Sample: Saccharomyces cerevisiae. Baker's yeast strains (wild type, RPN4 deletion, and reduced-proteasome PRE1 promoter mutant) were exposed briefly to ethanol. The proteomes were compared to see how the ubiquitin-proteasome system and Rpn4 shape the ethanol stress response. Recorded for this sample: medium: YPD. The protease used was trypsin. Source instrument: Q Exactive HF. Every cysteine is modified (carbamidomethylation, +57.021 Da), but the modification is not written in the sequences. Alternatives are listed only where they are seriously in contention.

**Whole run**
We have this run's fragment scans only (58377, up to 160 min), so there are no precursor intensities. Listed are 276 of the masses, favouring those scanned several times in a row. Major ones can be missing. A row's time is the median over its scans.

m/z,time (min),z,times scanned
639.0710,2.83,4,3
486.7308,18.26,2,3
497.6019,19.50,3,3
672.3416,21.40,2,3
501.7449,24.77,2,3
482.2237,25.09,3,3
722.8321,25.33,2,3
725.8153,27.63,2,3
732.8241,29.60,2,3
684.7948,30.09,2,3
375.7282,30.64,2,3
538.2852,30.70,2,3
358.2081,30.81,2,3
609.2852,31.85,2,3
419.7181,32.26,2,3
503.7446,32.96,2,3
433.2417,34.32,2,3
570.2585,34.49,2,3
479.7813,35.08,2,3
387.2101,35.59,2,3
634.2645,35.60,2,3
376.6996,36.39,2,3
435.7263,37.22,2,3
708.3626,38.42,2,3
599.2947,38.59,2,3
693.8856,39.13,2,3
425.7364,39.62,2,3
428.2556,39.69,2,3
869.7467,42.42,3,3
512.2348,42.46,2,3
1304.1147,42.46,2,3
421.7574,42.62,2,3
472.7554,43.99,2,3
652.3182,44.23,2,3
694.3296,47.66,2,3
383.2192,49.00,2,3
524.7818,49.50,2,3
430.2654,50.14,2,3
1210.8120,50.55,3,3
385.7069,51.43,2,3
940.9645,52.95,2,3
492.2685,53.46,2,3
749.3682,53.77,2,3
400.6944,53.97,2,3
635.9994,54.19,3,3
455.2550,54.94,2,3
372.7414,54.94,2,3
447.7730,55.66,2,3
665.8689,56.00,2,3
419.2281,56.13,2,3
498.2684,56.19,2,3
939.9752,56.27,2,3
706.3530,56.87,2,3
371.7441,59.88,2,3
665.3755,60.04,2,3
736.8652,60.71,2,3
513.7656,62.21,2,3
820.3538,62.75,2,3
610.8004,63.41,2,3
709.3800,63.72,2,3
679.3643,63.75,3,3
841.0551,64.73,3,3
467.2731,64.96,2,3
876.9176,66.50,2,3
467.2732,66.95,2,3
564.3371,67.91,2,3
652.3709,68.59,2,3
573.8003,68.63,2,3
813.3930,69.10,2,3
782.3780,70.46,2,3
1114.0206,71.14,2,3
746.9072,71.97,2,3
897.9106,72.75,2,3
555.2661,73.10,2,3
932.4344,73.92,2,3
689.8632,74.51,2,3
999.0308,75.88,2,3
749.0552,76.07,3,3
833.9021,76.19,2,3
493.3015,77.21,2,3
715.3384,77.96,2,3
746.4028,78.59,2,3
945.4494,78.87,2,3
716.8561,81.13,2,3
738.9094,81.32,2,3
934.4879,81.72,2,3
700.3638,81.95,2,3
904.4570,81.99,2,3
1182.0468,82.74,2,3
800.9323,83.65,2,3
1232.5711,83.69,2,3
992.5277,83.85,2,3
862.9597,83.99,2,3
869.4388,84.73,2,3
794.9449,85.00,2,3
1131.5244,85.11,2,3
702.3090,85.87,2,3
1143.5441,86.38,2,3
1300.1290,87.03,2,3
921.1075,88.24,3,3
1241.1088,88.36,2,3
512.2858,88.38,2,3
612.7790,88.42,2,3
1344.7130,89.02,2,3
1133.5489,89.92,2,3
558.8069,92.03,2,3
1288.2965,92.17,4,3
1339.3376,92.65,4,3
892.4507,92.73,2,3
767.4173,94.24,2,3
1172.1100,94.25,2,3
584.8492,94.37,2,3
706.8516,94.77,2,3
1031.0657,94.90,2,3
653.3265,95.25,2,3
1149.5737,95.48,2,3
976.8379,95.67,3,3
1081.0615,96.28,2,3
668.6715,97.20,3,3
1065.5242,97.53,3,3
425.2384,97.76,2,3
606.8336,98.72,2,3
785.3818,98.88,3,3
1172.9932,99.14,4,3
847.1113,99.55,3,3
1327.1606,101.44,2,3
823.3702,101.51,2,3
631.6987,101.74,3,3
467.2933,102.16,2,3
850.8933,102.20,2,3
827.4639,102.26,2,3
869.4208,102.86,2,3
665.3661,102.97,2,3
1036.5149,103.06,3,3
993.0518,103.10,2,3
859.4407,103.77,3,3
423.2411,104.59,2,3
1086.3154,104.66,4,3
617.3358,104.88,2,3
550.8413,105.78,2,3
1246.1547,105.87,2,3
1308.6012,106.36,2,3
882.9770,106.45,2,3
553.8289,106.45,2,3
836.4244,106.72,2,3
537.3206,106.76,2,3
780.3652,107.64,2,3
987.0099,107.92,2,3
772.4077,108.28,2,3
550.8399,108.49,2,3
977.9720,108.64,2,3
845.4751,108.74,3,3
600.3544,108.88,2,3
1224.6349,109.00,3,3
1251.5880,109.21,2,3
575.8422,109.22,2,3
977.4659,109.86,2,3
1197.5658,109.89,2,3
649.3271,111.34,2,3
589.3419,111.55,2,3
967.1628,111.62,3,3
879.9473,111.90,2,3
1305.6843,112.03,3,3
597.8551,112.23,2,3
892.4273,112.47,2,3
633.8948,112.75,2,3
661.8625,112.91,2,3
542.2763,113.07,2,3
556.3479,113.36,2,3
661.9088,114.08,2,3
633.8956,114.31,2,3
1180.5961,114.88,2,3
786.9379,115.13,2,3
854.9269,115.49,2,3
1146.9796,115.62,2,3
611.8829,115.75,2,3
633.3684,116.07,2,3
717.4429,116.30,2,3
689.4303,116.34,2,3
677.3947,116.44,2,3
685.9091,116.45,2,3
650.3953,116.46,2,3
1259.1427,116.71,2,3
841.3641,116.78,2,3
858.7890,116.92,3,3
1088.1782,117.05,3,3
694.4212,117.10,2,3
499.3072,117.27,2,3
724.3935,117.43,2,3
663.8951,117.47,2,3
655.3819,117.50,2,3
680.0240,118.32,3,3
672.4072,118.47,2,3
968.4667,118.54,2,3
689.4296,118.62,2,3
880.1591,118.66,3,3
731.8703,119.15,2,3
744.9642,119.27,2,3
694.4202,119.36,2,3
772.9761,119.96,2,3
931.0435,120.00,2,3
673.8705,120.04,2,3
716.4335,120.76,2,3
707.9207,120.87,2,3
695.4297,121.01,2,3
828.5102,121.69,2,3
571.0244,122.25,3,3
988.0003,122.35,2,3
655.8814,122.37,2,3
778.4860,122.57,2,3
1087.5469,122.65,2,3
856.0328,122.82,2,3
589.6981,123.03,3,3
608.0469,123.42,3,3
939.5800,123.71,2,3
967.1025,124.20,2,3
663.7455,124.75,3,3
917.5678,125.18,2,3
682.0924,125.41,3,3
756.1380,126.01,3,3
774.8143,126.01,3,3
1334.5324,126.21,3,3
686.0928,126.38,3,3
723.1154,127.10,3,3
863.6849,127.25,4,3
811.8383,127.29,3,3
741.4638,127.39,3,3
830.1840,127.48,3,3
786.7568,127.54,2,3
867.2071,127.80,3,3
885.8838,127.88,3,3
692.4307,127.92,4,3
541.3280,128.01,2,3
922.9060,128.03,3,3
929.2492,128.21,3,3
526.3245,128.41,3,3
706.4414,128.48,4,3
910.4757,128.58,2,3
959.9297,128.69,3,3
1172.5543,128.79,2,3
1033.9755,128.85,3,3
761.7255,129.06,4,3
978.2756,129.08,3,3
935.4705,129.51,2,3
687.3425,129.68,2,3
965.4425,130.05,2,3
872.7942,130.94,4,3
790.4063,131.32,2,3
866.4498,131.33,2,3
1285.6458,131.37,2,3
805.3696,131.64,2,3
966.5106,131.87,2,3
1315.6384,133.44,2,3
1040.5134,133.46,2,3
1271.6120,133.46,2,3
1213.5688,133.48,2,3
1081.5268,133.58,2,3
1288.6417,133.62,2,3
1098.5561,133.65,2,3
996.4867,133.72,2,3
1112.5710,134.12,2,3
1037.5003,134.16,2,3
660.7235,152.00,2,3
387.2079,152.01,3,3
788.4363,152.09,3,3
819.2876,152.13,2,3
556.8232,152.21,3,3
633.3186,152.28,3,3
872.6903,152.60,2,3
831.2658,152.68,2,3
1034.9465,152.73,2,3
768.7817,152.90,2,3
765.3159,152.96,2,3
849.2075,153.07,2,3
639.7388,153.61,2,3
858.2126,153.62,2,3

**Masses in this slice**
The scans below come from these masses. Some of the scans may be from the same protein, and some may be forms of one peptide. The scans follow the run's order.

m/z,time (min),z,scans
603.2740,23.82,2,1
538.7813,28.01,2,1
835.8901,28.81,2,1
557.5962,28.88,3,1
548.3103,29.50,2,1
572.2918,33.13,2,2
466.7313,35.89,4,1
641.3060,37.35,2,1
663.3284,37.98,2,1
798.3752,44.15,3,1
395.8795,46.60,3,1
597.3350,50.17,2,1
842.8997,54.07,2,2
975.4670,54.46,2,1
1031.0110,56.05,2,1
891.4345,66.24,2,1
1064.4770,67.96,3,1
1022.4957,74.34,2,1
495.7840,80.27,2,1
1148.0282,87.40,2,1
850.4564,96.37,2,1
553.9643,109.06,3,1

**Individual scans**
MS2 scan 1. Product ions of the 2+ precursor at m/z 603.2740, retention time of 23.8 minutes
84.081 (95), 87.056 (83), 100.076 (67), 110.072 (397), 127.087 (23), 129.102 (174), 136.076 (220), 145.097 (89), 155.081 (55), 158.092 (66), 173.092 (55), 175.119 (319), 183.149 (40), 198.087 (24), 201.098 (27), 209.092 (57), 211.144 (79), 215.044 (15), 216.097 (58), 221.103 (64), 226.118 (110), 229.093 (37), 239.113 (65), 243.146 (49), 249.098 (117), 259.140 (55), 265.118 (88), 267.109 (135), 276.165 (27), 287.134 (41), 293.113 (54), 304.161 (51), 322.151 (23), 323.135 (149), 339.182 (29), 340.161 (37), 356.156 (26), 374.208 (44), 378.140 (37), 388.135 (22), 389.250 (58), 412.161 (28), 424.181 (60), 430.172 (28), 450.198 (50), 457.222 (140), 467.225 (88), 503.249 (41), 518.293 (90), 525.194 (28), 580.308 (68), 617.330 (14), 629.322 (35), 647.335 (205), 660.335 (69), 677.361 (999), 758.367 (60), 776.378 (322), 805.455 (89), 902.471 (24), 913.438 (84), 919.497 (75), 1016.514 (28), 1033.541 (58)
Assignment: YEHEEEITR
Confidence in the match: very strong, 99%
Annotated peaks: y1 175.119; y2 276.165; y3 389.250; y4 518.293; y5 647.335; y6 776.378; y7 913.438; y7^2+ 457.222; b2 293.113; b3 430.172; y1-17 158.092; y2-17 259.140; y5-18 629.322; y6-18 758.367; b3-18 412.161; a2 265.118; EEE internal 388.135; EHEE internal 525.194; immonium H 110.072; immonium Y 136.076

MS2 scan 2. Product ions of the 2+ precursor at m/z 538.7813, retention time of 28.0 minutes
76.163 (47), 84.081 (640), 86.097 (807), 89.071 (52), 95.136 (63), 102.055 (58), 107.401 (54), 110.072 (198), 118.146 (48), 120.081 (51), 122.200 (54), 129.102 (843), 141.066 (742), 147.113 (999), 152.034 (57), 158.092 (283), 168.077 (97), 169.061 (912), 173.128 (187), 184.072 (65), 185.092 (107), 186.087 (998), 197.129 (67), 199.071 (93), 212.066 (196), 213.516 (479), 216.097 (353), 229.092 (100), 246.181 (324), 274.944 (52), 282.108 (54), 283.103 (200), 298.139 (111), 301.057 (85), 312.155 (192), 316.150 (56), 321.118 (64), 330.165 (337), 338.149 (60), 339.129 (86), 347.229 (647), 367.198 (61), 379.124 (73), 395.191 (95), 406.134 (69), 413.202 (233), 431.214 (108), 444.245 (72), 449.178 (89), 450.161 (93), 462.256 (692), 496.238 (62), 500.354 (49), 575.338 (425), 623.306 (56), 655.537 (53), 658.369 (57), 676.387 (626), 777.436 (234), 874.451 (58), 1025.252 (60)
Assignment: ANNTTIDTVK
Confidence in the match: very strong, 99%
Annotated peaks: y1 147.113; y2 246.181; y3 347.229; y4 462.256; y5 575.338; y6 676.387; y7 777.436; b2 186.087; y1-18 129.102; y4-18 444.245; y8-17 874.451; b2-18 168.077; b2-17 169.061; b3-17 283.103; a2 158.092; NT internal 216.097; NN internal 229.092; DTV-18 internal 298.139; TID-18 internal 312.155; DTV internal 316.150; TID internal 330.165; TTID internal 431.214; immonium K-17 84.081; immonium L/I 86.097

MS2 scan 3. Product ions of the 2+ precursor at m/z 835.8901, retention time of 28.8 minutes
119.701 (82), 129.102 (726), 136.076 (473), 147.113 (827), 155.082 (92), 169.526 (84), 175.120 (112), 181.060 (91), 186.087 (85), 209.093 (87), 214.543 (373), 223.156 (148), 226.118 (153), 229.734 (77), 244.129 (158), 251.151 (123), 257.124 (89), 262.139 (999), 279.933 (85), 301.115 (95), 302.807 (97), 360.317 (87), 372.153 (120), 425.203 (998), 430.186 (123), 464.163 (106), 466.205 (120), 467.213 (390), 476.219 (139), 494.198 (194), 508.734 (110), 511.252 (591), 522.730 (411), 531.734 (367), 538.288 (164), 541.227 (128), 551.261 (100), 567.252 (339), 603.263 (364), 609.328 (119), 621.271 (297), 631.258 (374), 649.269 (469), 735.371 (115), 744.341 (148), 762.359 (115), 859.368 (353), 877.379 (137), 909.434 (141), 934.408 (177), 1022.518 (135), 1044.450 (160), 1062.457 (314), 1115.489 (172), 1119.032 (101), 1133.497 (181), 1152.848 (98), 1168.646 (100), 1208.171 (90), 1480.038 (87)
Assignment: ESGTHHIDGQAIYDK
Confidence in the match: very strong, 99%
Annotated peaks: y1 147.113; y2 262.139; y3 425.203; y4 538.288; y5 609.328; y8 909.434; y9 1022.518; b6 649.269; b7 762.359; b8 877.379; b9 934.408; b10 1062.457; b10^2+ 531.734; b11 1133.497; b11^2+ 567.252; y1-18 129.102; y2-18 244.129; b5-18 494.198; b6-18 631.258; b7-18 744.341; b8-18 859.368; b8-18^2+ 430.186; b10-18 1044.450; b10-18^2+ 522.730; b11-18 1115.489; a6 621.271; GQ internal 186.087; HI-28 internal 223.156; HI internal 251.151; GQA internal 257.124; DGQ internal 301.115; DGQA internal 372.153; immonium Y 136.076

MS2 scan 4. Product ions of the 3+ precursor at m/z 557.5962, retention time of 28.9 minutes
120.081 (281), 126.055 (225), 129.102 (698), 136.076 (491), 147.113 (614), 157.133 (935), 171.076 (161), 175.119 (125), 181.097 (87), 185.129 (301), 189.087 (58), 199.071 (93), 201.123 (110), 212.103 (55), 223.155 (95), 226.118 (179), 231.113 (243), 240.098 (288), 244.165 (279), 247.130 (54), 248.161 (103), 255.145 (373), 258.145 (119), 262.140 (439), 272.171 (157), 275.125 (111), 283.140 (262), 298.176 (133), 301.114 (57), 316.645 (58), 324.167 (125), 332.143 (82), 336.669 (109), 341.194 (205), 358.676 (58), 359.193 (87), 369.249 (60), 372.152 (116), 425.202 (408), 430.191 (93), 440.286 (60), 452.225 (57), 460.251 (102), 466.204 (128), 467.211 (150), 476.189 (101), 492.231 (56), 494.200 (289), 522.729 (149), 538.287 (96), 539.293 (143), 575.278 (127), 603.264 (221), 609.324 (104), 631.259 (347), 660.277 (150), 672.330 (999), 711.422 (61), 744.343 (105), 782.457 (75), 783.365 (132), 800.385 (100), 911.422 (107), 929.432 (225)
Same neutral mass as scan 3, in a different charge state and at about the same time. Recurring here: that scan's y1, y2, y3, y4 and y5.
Assignment: ESGTHHIDGQAIYDK
Confidence in the match: strong, 90%
Annotated peaks: y1 147.113; y2 262.140; y3 425.202; y4 538.287; y5 609.324; y1-18 129.102; b2-18 199.071; b5-18 494.200; b6-18 631.259; b7-18 744.343; b8-18^2+ 430.191; b10-18^2+ 522.729; a2 189.087; DGQ internal 301.114; DGQA internal 372.152; immonium Y 136.076

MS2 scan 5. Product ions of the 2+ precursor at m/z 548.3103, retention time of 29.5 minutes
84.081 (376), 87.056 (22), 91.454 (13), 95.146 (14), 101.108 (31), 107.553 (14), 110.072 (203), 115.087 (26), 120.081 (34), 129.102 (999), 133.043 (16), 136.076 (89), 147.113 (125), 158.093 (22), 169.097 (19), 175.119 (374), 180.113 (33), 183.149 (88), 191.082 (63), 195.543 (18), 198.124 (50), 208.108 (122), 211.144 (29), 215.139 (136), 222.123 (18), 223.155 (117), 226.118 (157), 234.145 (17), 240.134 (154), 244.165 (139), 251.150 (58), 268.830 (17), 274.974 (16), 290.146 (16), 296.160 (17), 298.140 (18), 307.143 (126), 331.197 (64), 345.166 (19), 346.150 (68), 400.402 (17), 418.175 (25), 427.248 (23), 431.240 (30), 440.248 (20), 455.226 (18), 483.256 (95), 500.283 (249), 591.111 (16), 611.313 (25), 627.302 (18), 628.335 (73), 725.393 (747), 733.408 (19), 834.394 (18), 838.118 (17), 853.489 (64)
Assignment: LEKPQPLDR
Confidence in the match: very strong, 99%
Annotated peaks: y1 175.119; y2 290.146; y4 500.283; y5 628.335; y6 725.393; y7 853.489; y7^2+ 427.248; y1-17 158.093; y4-17 483.256; y5-17 611.313; a2 215.139; immonium K-17 84.081; immonium K 101.108

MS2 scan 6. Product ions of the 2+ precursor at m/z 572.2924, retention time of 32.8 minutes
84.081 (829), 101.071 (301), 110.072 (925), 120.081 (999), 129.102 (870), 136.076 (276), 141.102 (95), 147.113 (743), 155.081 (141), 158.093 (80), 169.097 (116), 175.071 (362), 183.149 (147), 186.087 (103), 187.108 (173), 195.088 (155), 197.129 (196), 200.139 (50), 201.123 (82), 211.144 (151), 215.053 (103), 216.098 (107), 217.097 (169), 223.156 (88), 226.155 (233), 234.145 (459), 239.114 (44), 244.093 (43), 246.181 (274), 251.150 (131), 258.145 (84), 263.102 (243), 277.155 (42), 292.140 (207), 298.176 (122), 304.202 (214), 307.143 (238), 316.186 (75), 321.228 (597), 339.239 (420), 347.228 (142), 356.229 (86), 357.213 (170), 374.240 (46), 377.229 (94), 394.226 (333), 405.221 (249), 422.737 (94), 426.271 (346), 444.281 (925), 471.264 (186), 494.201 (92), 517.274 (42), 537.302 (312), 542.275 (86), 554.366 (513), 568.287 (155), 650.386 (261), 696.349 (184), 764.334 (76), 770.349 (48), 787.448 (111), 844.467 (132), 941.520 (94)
Assignment: DSPGHLYQVK
Confidence in the match: very strong, 99%
Annotated peaks: y1 147.113; y2 246.181; y3 374.240; y4 537.302; y5 650.386; y6 787.448; y6^2+ 394.226; y7 844.467; y7^2+ 422.737; y8 941.520; y8^2+ 471.264; b5 494.201; b7 770.349; y1-18 129.102; y3-18 356.229; y3-17 357.213; a2 175.071; PGH internal 292.140; PGHL internal 405.221; HLYQ internal 542.275; PGHLY internal 568.287; PGHLYQ internal 696.349; immonium K-17 84.081; immonium Q 101.071; immonium H 110.072; immonium Y 136.076

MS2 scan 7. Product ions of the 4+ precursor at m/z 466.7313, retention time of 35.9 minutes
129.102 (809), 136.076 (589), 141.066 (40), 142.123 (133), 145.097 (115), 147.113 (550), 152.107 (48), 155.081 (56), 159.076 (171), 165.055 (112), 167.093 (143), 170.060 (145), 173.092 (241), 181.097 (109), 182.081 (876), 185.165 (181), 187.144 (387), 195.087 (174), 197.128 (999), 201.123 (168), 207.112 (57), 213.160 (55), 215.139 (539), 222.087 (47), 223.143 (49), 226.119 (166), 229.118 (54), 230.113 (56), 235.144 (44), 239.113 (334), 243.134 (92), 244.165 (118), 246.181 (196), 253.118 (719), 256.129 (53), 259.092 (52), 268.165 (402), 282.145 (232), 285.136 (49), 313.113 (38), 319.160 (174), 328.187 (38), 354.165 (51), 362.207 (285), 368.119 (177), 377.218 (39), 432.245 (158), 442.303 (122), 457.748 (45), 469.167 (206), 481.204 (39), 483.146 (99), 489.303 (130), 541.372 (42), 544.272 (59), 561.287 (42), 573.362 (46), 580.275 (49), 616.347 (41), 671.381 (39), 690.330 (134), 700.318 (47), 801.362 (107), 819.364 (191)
Assignment: THDDIVHDDDKDVLVK
Confidence in the match: strong, 90%
Annotated peaks: y1 147.113; y2 246.181; y5 573.362; b2 239.113; b4 469.167; y1-18 129.102; y8-17^2+ 457.748; b14-17^2+ 801.362

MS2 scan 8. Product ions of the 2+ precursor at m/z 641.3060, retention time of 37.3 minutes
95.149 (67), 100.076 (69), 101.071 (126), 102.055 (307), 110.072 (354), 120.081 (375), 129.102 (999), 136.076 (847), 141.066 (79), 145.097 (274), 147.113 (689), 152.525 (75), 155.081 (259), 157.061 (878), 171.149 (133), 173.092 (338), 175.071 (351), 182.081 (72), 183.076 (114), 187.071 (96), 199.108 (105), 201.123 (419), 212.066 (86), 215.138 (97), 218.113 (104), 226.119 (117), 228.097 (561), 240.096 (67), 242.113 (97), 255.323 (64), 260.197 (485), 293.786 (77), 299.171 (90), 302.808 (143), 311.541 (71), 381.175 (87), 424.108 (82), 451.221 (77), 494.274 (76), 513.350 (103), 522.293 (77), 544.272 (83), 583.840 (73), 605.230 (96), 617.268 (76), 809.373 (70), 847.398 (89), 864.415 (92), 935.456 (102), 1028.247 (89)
Assignment: SSATANNNFDIK
Confidence in the match: very strong, 99%
Annotated peaks: y1 147.113; y2 260.197; y4 522.293; y7 864.415; y8 935.456; b2 175.071; y1-18 129.102; y7-17 847.398; b2-18 157.061; b3-18 228.097; a3 218.113; immonium F 120.081

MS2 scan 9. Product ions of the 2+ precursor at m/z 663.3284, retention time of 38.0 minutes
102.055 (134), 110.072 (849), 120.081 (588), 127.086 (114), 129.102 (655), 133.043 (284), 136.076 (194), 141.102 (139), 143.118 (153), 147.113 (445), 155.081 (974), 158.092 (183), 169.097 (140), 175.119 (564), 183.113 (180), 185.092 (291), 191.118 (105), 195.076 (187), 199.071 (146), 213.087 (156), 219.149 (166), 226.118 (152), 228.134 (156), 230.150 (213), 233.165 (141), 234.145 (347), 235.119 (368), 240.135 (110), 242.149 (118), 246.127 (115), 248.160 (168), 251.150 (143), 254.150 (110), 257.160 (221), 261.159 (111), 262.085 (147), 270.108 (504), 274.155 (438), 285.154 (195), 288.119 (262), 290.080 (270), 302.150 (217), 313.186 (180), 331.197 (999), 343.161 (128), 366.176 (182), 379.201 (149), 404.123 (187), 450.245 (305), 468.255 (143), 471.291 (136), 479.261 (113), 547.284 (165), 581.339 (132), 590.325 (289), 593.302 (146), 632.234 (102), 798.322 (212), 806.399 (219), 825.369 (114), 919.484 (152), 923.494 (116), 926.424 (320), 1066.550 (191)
Assignment: ICENLDIHPSK
Confidence in the match: very strong, 98%
Annotated peaks: y1 147.113; y2 234.145; y3 331.197; y4 468.255; y5 581.339; y8 923.494; y1-18 129.102; y3-18 313.186; y4-18 450.245; a2 246.127; NLD internal 343.161; DIH internal 366.176; CEN internal 404.123; LDIH internal 479.261; immonium E 102.055; immonium H 110.072; immonium C(cam) 133.043

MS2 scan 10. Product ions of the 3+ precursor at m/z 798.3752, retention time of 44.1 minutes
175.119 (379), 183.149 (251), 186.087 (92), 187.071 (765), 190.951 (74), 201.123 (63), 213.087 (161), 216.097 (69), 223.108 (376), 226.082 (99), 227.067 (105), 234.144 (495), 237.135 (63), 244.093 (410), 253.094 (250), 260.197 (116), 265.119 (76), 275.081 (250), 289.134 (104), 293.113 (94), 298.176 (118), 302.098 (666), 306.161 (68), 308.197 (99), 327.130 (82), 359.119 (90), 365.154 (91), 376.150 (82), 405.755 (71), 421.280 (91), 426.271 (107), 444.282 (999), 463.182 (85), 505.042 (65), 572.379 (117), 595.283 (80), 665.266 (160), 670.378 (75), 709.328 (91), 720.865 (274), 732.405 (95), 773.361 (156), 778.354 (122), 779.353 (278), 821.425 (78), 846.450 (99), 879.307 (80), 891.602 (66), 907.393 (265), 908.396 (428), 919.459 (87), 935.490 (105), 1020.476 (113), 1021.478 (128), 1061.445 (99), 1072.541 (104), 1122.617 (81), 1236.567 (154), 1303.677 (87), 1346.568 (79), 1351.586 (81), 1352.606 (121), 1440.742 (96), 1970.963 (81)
Assignment: GEDASYETVHDATGINCKPLSK selected as M+1
Confidence in the match: strong, 90%
Annotated peaks: y2 234.144; y4 444.282; y5 572.379; y6 732.405; y7 846.450; y12 1303.677; y13 1440.742; y13^2+ 720.865; b2 187.071; b3 302.098; y4-18 426.271; PLS internal 298.176

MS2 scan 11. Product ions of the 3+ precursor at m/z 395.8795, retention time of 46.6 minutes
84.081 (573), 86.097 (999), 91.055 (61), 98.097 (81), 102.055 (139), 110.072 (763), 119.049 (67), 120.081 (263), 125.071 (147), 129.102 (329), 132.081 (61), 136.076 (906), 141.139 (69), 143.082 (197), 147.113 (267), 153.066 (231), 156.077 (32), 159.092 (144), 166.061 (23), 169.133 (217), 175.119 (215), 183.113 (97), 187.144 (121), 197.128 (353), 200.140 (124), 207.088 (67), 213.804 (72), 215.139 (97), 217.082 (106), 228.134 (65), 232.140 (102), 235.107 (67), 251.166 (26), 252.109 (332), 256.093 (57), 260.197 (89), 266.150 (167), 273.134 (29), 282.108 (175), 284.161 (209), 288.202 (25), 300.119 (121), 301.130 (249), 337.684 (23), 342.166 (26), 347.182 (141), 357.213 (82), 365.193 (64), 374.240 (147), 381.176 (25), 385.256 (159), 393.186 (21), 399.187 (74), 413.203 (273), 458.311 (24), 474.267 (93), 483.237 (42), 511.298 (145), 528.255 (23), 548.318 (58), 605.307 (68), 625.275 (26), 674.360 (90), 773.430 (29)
Assignment: not identified

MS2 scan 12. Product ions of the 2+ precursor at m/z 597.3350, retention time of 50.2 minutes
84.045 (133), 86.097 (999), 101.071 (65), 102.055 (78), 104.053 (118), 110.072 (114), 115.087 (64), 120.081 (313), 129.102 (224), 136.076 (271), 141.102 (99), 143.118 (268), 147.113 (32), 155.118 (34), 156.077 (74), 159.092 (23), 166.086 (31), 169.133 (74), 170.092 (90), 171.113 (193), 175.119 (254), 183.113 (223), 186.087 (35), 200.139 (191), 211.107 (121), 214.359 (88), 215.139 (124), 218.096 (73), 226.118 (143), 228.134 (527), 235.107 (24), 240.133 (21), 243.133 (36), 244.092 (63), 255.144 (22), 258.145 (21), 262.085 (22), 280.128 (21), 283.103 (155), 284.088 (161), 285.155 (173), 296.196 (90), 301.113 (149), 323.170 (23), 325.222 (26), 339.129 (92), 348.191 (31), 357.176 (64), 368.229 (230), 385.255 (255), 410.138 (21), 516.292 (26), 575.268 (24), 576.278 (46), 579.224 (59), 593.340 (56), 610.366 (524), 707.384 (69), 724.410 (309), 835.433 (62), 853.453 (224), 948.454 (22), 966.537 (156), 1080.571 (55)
Assignment: INLENPQPIR
Confidence in the match: very strong, 99%
Annotated peaks: y1 175.119; y3 385.255; y5 610.366; y6 724.410; y7 853.453; y8 966.537; y9 1080.571; b2 228.134; y3-17 368.229; y5-17 593.340; y6-17 707.384; b2-17 211.107; a2 200.139; LE-28 internal 215.139; PQ internal 226.118; LE internal 243.133; EN internal 244.092; PQP internal 323.170; NLE internal 357.176; immonium E-18 84.045; immonium L/I 86.097; immonium Q 101.071; immonium E 102.055

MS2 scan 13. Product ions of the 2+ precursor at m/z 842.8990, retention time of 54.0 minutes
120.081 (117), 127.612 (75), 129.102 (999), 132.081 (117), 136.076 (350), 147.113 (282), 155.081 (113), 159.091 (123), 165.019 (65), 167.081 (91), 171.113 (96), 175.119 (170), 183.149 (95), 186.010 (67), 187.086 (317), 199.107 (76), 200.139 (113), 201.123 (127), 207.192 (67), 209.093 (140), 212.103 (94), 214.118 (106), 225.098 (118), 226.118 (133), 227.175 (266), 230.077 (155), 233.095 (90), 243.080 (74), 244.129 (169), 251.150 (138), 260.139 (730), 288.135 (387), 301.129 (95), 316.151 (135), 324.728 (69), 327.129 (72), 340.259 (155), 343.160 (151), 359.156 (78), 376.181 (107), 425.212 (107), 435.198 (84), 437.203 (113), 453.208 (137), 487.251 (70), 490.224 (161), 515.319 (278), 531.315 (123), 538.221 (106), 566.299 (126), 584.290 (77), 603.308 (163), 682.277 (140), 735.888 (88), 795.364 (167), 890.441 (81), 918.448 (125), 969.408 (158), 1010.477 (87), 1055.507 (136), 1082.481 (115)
Assignment: TWNDLHSDIINDNK
Confidence in the match: very strong, 99%
Annotated peaks: y1 147.113; y3 376.181; y4 490.224; y5 603.308; y8 918.448; y9 1055.507; b2 288.135; b8 969.408; b9 1082.481; y1-18 129.102; y2-17 244.129; y3-17 359.156; a2 260.139; SDI internal 316.151; NDL internal 343.160; DLHS internal 453.208; immonium W 159.091

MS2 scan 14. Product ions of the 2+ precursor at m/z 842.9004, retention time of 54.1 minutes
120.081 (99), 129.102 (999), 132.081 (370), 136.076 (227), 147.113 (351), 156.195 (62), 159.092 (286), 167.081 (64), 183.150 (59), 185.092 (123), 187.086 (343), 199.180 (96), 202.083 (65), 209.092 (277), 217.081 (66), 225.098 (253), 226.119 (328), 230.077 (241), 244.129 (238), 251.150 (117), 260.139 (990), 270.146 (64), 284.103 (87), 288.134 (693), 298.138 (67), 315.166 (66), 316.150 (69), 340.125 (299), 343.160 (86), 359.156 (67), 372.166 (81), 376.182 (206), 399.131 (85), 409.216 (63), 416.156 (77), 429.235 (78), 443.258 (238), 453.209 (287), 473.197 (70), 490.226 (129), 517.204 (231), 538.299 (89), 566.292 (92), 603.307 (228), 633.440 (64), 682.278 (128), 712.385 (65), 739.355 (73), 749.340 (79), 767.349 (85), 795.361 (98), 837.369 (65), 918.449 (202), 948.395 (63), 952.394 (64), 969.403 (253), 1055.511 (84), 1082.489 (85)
The same precursor as scan 13 and at about the same time. The peaks in common include that scan's b8, b9, y1, y3, y4, y5, y8 and y9.
Assignment: TWNDLHSDIINDNK
Confidence in the match: very strong, 99%
Annotated peaks: y1 147.113; y3 376.182; y4 490.226; y5 603.307; y8 918.449; y9 1055.511; b2 288.134; b4 517.204; b6 767.349; b8 969.403; b9 1082.489; y1-18 129.102; y2-17 244.129; y3-17 359.156; y4-17 473.197; b6-18 749.340; a2 260.139; a6 739.355; ND-28 internal 202.083; HS internal 225.098; ND internal 230.077; LH internal 251.150; SDI-18 internal 298.138; SDI internal 316.150; HSD internal 340.125; NDL internal 343.160; WND internal 416.156; SDII internal 429.235; DLHS internal 453.209; immonium W 159.092

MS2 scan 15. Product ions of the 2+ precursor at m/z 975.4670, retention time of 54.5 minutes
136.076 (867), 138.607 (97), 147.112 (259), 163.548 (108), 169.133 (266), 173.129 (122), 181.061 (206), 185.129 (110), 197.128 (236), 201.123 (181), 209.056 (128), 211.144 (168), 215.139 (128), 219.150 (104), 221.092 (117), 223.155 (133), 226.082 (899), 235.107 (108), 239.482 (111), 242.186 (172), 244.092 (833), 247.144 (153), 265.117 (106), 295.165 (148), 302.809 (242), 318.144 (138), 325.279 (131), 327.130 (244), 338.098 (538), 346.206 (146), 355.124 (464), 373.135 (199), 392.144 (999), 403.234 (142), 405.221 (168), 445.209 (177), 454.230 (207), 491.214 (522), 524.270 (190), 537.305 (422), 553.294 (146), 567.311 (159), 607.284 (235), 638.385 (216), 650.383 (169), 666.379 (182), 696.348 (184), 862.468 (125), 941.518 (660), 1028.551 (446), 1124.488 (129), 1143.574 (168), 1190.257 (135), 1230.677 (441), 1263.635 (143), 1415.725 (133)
Against scan 6, the neutral mass is about 806.35 Da heavier. Recurring here: that scan's y1, y4, y5 and y8.
Assignment: ENEYGTLDSPGHLYQVK
Confidence in the match: very strong, 99%
Annotated peaks: y1 147.112; y4 537.305; y5 650.383; y8 941.518; y9 1028.551; y10 1143.574; b2 244.092; b3 373.135; b2-18 226.082; b3-18 355.124; PGHL internal 405.221; PGHLYQ internal 696.348; immonium Y 136.076

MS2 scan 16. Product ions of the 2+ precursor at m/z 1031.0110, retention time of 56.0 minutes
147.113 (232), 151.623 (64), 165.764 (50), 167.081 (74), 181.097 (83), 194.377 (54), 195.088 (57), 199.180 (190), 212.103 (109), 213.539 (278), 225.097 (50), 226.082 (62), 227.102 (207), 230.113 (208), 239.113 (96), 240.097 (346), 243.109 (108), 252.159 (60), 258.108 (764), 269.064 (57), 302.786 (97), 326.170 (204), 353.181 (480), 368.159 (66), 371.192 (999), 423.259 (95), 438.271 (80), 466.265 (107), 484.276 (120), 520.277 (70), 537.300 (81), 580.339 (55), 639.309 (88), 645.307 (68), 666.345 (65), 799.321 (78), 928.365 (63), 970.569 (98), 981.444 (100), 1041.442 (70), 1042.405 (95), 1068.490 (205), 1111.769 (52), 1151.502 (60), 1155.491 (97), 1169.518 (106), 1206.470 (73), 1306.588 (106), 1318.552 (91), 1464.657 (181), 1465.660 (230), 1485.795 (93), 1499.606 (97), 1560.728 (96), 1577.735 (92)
Assignment: QELIIGTHTSGEEENYLK
Confidence in the match: very strong, 99%
Annotated peaks: y1 147.113; y3 423.259; y4 537.300; y5 666.345; y8 981.444; y9 1068.490; y11 1306.588; y13 1464.657; y14 1577.735; b2 258.108; b3 371.192; b4 484.276; y4-17 520.277; y14-17 1560.728; b2-18 240.097; b3-18 353.181; b4-18 466.265; b5-17 580.339; a2 230.113; TH internal 239.113; y13 M+1 1465.660

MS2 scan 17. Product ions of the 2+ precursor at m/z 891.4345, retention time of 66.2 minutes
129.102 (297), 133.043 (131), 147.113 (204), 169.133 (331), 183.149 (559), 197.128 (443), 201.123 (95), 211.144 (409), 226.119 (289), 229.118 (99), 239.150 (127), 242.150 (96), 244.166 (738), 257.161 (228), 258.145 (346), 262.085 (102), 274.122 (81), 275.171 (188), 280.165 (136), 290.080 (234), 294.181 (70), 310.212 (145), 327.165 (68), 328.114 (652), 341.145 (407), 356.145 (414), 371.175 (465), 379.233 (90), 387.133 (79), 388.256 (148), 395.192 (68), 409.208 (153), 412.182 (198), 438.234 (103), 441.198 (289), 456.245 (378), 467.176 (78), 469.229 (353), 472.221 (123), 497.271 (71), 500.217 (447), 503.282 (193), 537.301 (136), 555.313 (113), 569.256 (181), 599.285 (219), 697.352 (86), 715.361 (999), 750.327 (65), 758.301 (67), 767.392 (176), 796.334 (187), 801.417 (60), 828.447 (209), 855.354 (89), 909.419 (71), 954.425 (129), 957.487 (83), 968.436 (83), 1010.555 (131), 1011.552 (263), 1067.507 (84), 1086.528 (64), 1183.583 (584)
Assignment: VPLCEPEELPDDIQK
Confidence in the match: very strong, 99%
Annotated peaks: y1 147.113; y2 275.171; y3 388.256; y4 503.282; y6 715.361; y7 828.447; y8 957.487; y9 1086.528; y10 1183.583; b2 197.128; b3 310.212; b5 599.285; b8 954.425; b9 1067.507; y1-18 129.102; y2-18 257.161; y2-17 258.145; y6-18 697.352; a2 169.133; PDD internal 328.114; EPE internal 356.145; PLC internal 371.175; CEP internal 387.133; LPDD internal 441.198; PEEL internal 469.229; PLCE internal 500.217; PDDIQ internal 569.256; immonium C(cam) 133.043

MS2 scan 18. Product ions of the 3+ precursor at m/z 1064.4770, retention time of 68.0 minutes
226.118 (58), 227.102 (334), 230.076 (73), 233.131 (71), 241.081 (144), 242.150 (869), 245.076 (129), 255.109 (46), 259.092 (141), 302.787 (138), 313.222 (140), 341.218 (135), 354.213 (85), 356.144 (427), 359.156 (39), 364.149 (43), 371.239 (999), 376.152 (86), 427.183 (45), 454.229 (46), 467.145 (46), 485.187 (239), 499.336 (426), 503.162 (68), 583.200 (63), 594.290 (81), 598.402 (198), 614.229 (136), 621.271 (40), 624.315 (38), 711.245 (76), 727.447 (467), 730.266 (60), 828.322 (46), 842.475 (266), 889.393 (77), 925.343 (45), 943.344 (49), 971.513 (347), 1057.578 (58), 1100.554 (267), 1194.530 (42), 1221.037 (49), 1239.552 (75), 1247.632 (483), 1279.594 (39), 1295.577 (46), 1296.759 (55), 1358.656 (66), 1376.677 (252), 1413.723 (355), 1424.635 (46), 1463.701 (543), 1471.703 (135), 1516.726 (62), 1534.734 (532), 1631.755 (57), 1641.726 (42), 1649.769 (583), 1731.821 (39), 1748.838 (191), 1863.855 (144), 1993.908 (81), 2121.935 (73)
Assignment: GAIVSGDNPEEEEDVDASEFEEDEVKPVR selected as M+1
Confidence in the match: very strong, 98%
Annotated peaks: y3 371.239; y4 499.336; y5 598.402; y6 727.447; y7 842.475; y8 971.513; y9 1100.554; y10 1247.632; y10^2+ 624.315; y11 1376.677; y12 1463.701; y13 1534.734; y14 1649.769; y15 1748.838; y16 1863.855; y18 2121.935; b3 242.150; b4 341.218; y3-17 354.213; y11-18 1358.656; y13-18 1516.726; y14-18 1631.755; y15-17 1731.821; a4 313.222; PE internal 227.102; DN internal 230.076; EE-18 internal 241.081; ED internal 245.076; EE internal 259.092; PEE internal 356.144; VSGD internal 359.156; SEF internal 364.149; PEEE internal 485.187; EEED internal 503.162; PEEEE internal 614.229

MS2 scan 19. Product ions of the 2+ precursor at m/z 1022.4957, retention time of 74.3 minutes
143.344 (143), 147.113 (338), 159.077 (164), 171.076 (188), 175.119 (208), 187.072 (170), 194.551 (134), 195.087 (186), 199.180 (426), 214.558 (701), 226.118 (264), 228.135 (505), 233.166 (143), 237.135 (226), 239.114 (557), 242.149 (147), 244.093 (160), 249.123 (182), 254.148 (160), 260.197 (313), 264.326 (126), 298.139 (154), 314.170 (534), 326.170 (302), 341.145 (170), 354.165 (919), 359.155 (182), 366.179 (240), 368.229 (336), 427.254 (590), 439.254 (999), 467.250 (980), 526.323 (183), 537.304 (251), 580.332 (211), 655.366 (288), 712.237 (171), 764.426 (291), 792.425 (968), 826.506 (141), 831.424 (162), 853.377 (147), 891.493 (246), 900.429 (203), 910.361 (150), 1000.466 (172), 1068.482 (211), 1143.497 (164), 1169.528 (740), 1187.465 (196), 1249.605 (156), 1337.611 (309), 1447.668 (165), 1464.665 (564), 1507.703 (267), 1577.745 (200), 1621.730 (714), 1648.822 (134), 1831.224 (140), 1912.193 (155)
Against scan 16, this peptide measures about 17.03 Da lighter. The peaks in common include that scan's y1, y4, y9, y13 and y14. Moved by the same mass: that scan's b3 to 354.165, b4 to 467.250.
Assignment: (pyro)-QELIIGTHTSGEEENYLK
Confidence in the match: very strong, 99%
Annotated peaks: y1 147.113; y2 260.197; y4 537.304; y9 1068.482; y10 1169.528; y13 1464.665; y14 1577.745; b3 354.165; b4 467.250; b5 580.332; b12 1249.605; b14 1507.703; b15 1621.730; a3 326.170; a4 439.254

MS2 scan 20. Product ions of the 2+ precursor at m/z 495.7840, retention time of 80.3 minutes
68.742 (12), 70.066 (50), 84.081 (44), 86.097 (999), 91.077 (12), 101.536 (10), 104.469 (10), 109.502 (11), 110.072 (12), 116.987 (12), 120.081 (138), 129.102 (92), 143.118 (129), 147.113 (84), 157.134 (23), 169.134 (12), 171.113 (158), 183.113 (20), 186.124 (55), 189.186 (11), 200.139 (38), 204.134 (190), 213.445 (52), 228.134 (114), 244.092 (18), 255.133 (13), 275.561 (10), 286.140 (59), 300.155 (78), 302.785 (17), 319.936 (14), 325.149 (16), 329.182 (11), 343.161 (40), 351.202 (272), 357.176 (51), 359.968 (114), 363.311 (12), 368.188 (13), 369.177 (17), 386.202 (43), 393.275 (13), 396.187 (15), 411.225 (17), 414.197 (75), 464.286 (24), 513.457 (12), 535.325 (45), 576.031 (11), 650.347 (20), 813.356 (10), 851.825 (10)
Assignment: LGGLDAIFGK
Confidence in the match: very strong, 99%
Annotated peaks: y1 147.113; y2 204.134; y3 351.202; y4 464.286; y5 535.325; y6 650.347; b2 171.113; b3 228.134; y1-18 129.102; y2-18 186.124; a2 143.118; a3 200.139; GLD internal 286.140; LDA internal 300.155; GGLD internal 343.161; GLDA internal 357.176; immonium K-17 84.081; immonium L/I 86.097; immonium F 120.081

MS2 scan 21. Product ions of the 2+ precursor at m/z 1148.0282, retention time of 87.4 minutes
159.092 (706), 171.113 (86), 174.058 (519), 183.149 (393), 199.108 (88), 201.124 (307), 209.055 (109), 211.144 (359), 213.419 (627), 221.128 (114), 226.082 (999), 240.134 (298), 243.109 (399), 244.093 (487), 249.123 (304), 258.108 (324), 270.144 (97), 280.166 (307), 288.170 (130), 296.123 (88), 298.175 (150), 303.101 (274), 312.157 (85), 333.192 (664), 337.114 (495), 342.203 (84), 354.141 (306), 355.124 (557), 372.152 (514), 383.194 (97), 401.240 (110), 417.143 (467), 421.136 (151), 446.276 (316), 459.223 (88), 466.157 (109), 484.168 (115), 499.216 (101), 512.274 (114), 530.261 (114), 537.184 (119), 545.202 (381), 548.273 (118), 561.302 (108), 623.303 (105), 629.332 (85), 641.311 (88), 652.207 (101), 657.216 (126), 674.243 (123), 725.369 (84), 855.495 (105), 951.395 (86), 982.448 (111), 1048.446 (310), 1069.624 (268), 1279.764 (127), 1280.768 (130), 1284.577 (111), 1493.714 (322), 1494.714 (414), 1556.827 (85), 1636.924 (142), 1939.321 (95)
Assignment: (ac)-MENQEKPLSVDEEYDLWK
Confidence in the match: very strong, 99%
Annotated peaks: y2 333.192; y3 446.276; y4 561.302; y7 982.448; y12 1493.714; b1 174.058; b2 303.101; b3 417.143; b4 545.202; b5 674.243; b5-17 657.216; PLS-18 internal 280.166; PLS internal 298.175; ENQ-18 internal 354.141; ENQ internal 372.152; PLSVD internal 512.274; DEEY internal 537.184; PLSVDE internal 641.311; immonium W 159.092; y12 M+1 1494.714

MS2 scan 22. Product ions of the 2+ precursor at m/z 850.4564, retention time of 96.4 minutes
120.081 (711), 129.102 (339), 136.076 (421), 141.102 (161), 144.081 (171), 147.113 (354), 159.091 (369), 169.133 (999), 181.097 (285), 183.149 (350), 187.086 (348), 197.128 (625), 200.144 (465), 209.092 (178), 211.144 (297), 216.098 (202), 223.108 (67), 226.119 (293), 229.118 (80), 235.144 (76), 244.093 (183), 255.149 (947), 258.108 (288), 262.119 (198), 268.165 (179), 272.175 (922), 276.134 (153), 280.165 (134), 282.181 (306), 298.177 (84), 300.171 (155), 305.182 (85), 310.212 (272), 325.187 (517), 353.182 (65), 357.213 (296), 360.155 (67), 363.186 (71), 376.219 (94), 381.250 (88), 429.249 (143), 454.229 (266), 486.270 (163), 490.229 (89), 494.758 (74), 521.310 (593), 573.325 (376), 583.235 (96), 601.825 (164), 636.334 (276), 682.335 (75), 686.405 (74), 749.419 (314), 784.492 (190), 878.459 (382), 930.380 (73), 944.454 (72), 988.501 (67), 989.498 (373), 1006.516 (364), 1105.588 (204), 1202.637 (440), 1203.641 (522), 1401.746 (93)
Assignment: WLPTPVQELDGGFIK
Confidence in the match: very strong, 99%
Annotated peaks: y1 147.113; y5 521.310; y6 636.334; y7 749.419; y8 878.459; y9 1006.516; y10 1105.588; y11 1202.637; y11^2+ 601.825; b2 300.171; y1-18 129.102; y9-18 988.501; y9-17 989.498; y9-18^2+ 494.758; a2 272.175; GGF internal 262.119; TPV-18 internal 280.165; TPV internal 298.177; PVQ internal 325.187; PVQE internal 454.229; immonium F 120.081; immonium W 159.091; y11 M+1 1203.641

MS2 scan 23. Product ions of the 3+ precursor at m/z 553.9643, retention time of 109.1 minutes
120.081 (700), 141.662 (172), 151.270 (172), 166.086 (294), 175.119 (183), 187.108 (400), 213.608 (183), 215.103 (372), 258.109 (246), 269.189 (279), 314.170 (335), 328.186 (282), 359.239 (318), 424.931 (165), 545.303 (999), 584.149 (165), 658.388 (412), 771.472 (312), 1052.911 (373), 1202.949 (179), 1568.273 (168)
Assignment: VDVIDVSCIIGEAIR selected as M+1
Confidence in the match: very strong, 99%
Annotated peaks: y1 175.119; y3 359.239; y5 545.303; y6 658.388; y7 771.472; b2 215.103; b3 314.170; a2 187.108; GEA internal 258.109; DVI internal 328.186

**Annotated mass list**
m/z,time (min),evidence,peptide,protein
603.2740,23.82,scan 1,YEHEEEITR,HAT2
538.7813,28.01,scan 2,ANNTTIDTVK,HAT2
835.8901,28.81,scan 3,ESGTHHIDGQAIYDK,EUG1
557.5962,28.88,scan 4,ESGTHHIDGQAIYDK,EUG1
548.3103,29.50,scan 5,LEKPQPLDR,EUG1
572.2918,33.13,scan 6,DSPGHLYQVK,LCB2
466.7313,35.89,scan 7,THDDIVHDDDKDVLVK,EUG1
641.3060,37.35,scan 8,SSATANNNFDIK,PRS5
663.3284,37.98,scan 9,ICENLDIHPSK,PRS5
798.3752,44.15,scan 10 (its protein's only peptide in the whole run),GEDASYETVHDATGINCKPLSK selected as M+1,LEM3 (rests on one peptide)
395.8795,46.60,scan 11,not assigned,-
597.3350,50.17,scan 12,INLENPQPIR,PRS5
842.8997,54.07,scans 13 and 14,TWNDLHSDIINDNK,HAT2
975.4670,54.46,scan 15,ENEYGTLDSPGHLYQVK,LCB2
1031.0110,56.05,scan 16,QELIIGTHTSGEEENYLK,HAT2
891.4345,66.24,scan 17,VPLCEPEELPDDIQK,LCB2
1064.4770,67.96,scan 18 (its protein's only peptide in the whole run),GAIVSGDNPEEEEDVDASEFEEDEVKPVR selected as M+1,LEM3 (rests on one peptide)
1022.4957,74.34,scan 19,(pyro)-QELIIGTHTSGEEENYLK,HAT2
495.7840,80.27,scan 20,LGGLDAIFGK,URM1
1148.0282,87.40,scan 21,(ac)-MENQEKPLSVDEEYDLWK,HAT2
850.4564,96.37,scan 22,WLPTPVQELDGGFIK,HAT2
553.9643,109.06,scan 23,VDVIDVSCIIGEAIR selected as M+1,PRS5

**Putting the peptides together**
- Scans 1, 2, 13, 14, 16, 19, 21 and 22: 6 peptides of Histone acetyltransferase type B subunit 2 (HAT2, P39984). These scans cover residues 1-18, 42-74, 115-123, 202-215 and 240-249 of its 401 residues.
- Scans 3, 4, 5 and 7: 3 peptides of Protein disulfide-isomerase EUG1 (EUG1, P32474). These scans cover residues 337-345, 384-399 and 484-498 of its 517 residues.
- Scans 6, 15 and 17: 3 peptides of Serine palmitoyltransferase 2 (LCB2, P40970). These scans cover residues 10-41 of its 561 residues.
- Scans 8, 9, 12 and 23: 4 peptides of Ribose-phosphate pyrophosphokinase 5 (PRS5, Q12265). These scans cover residues 21-31, 155-164, 168-179 and 466-480 of its 496 residues.
- Scans 10 and 18: 2 peptides of Phospholipid-transporting ATPase accessory subunit LEM3 (LEM3, P42838). These scans cover residues 19-47 and 200-221 of its 414 residues.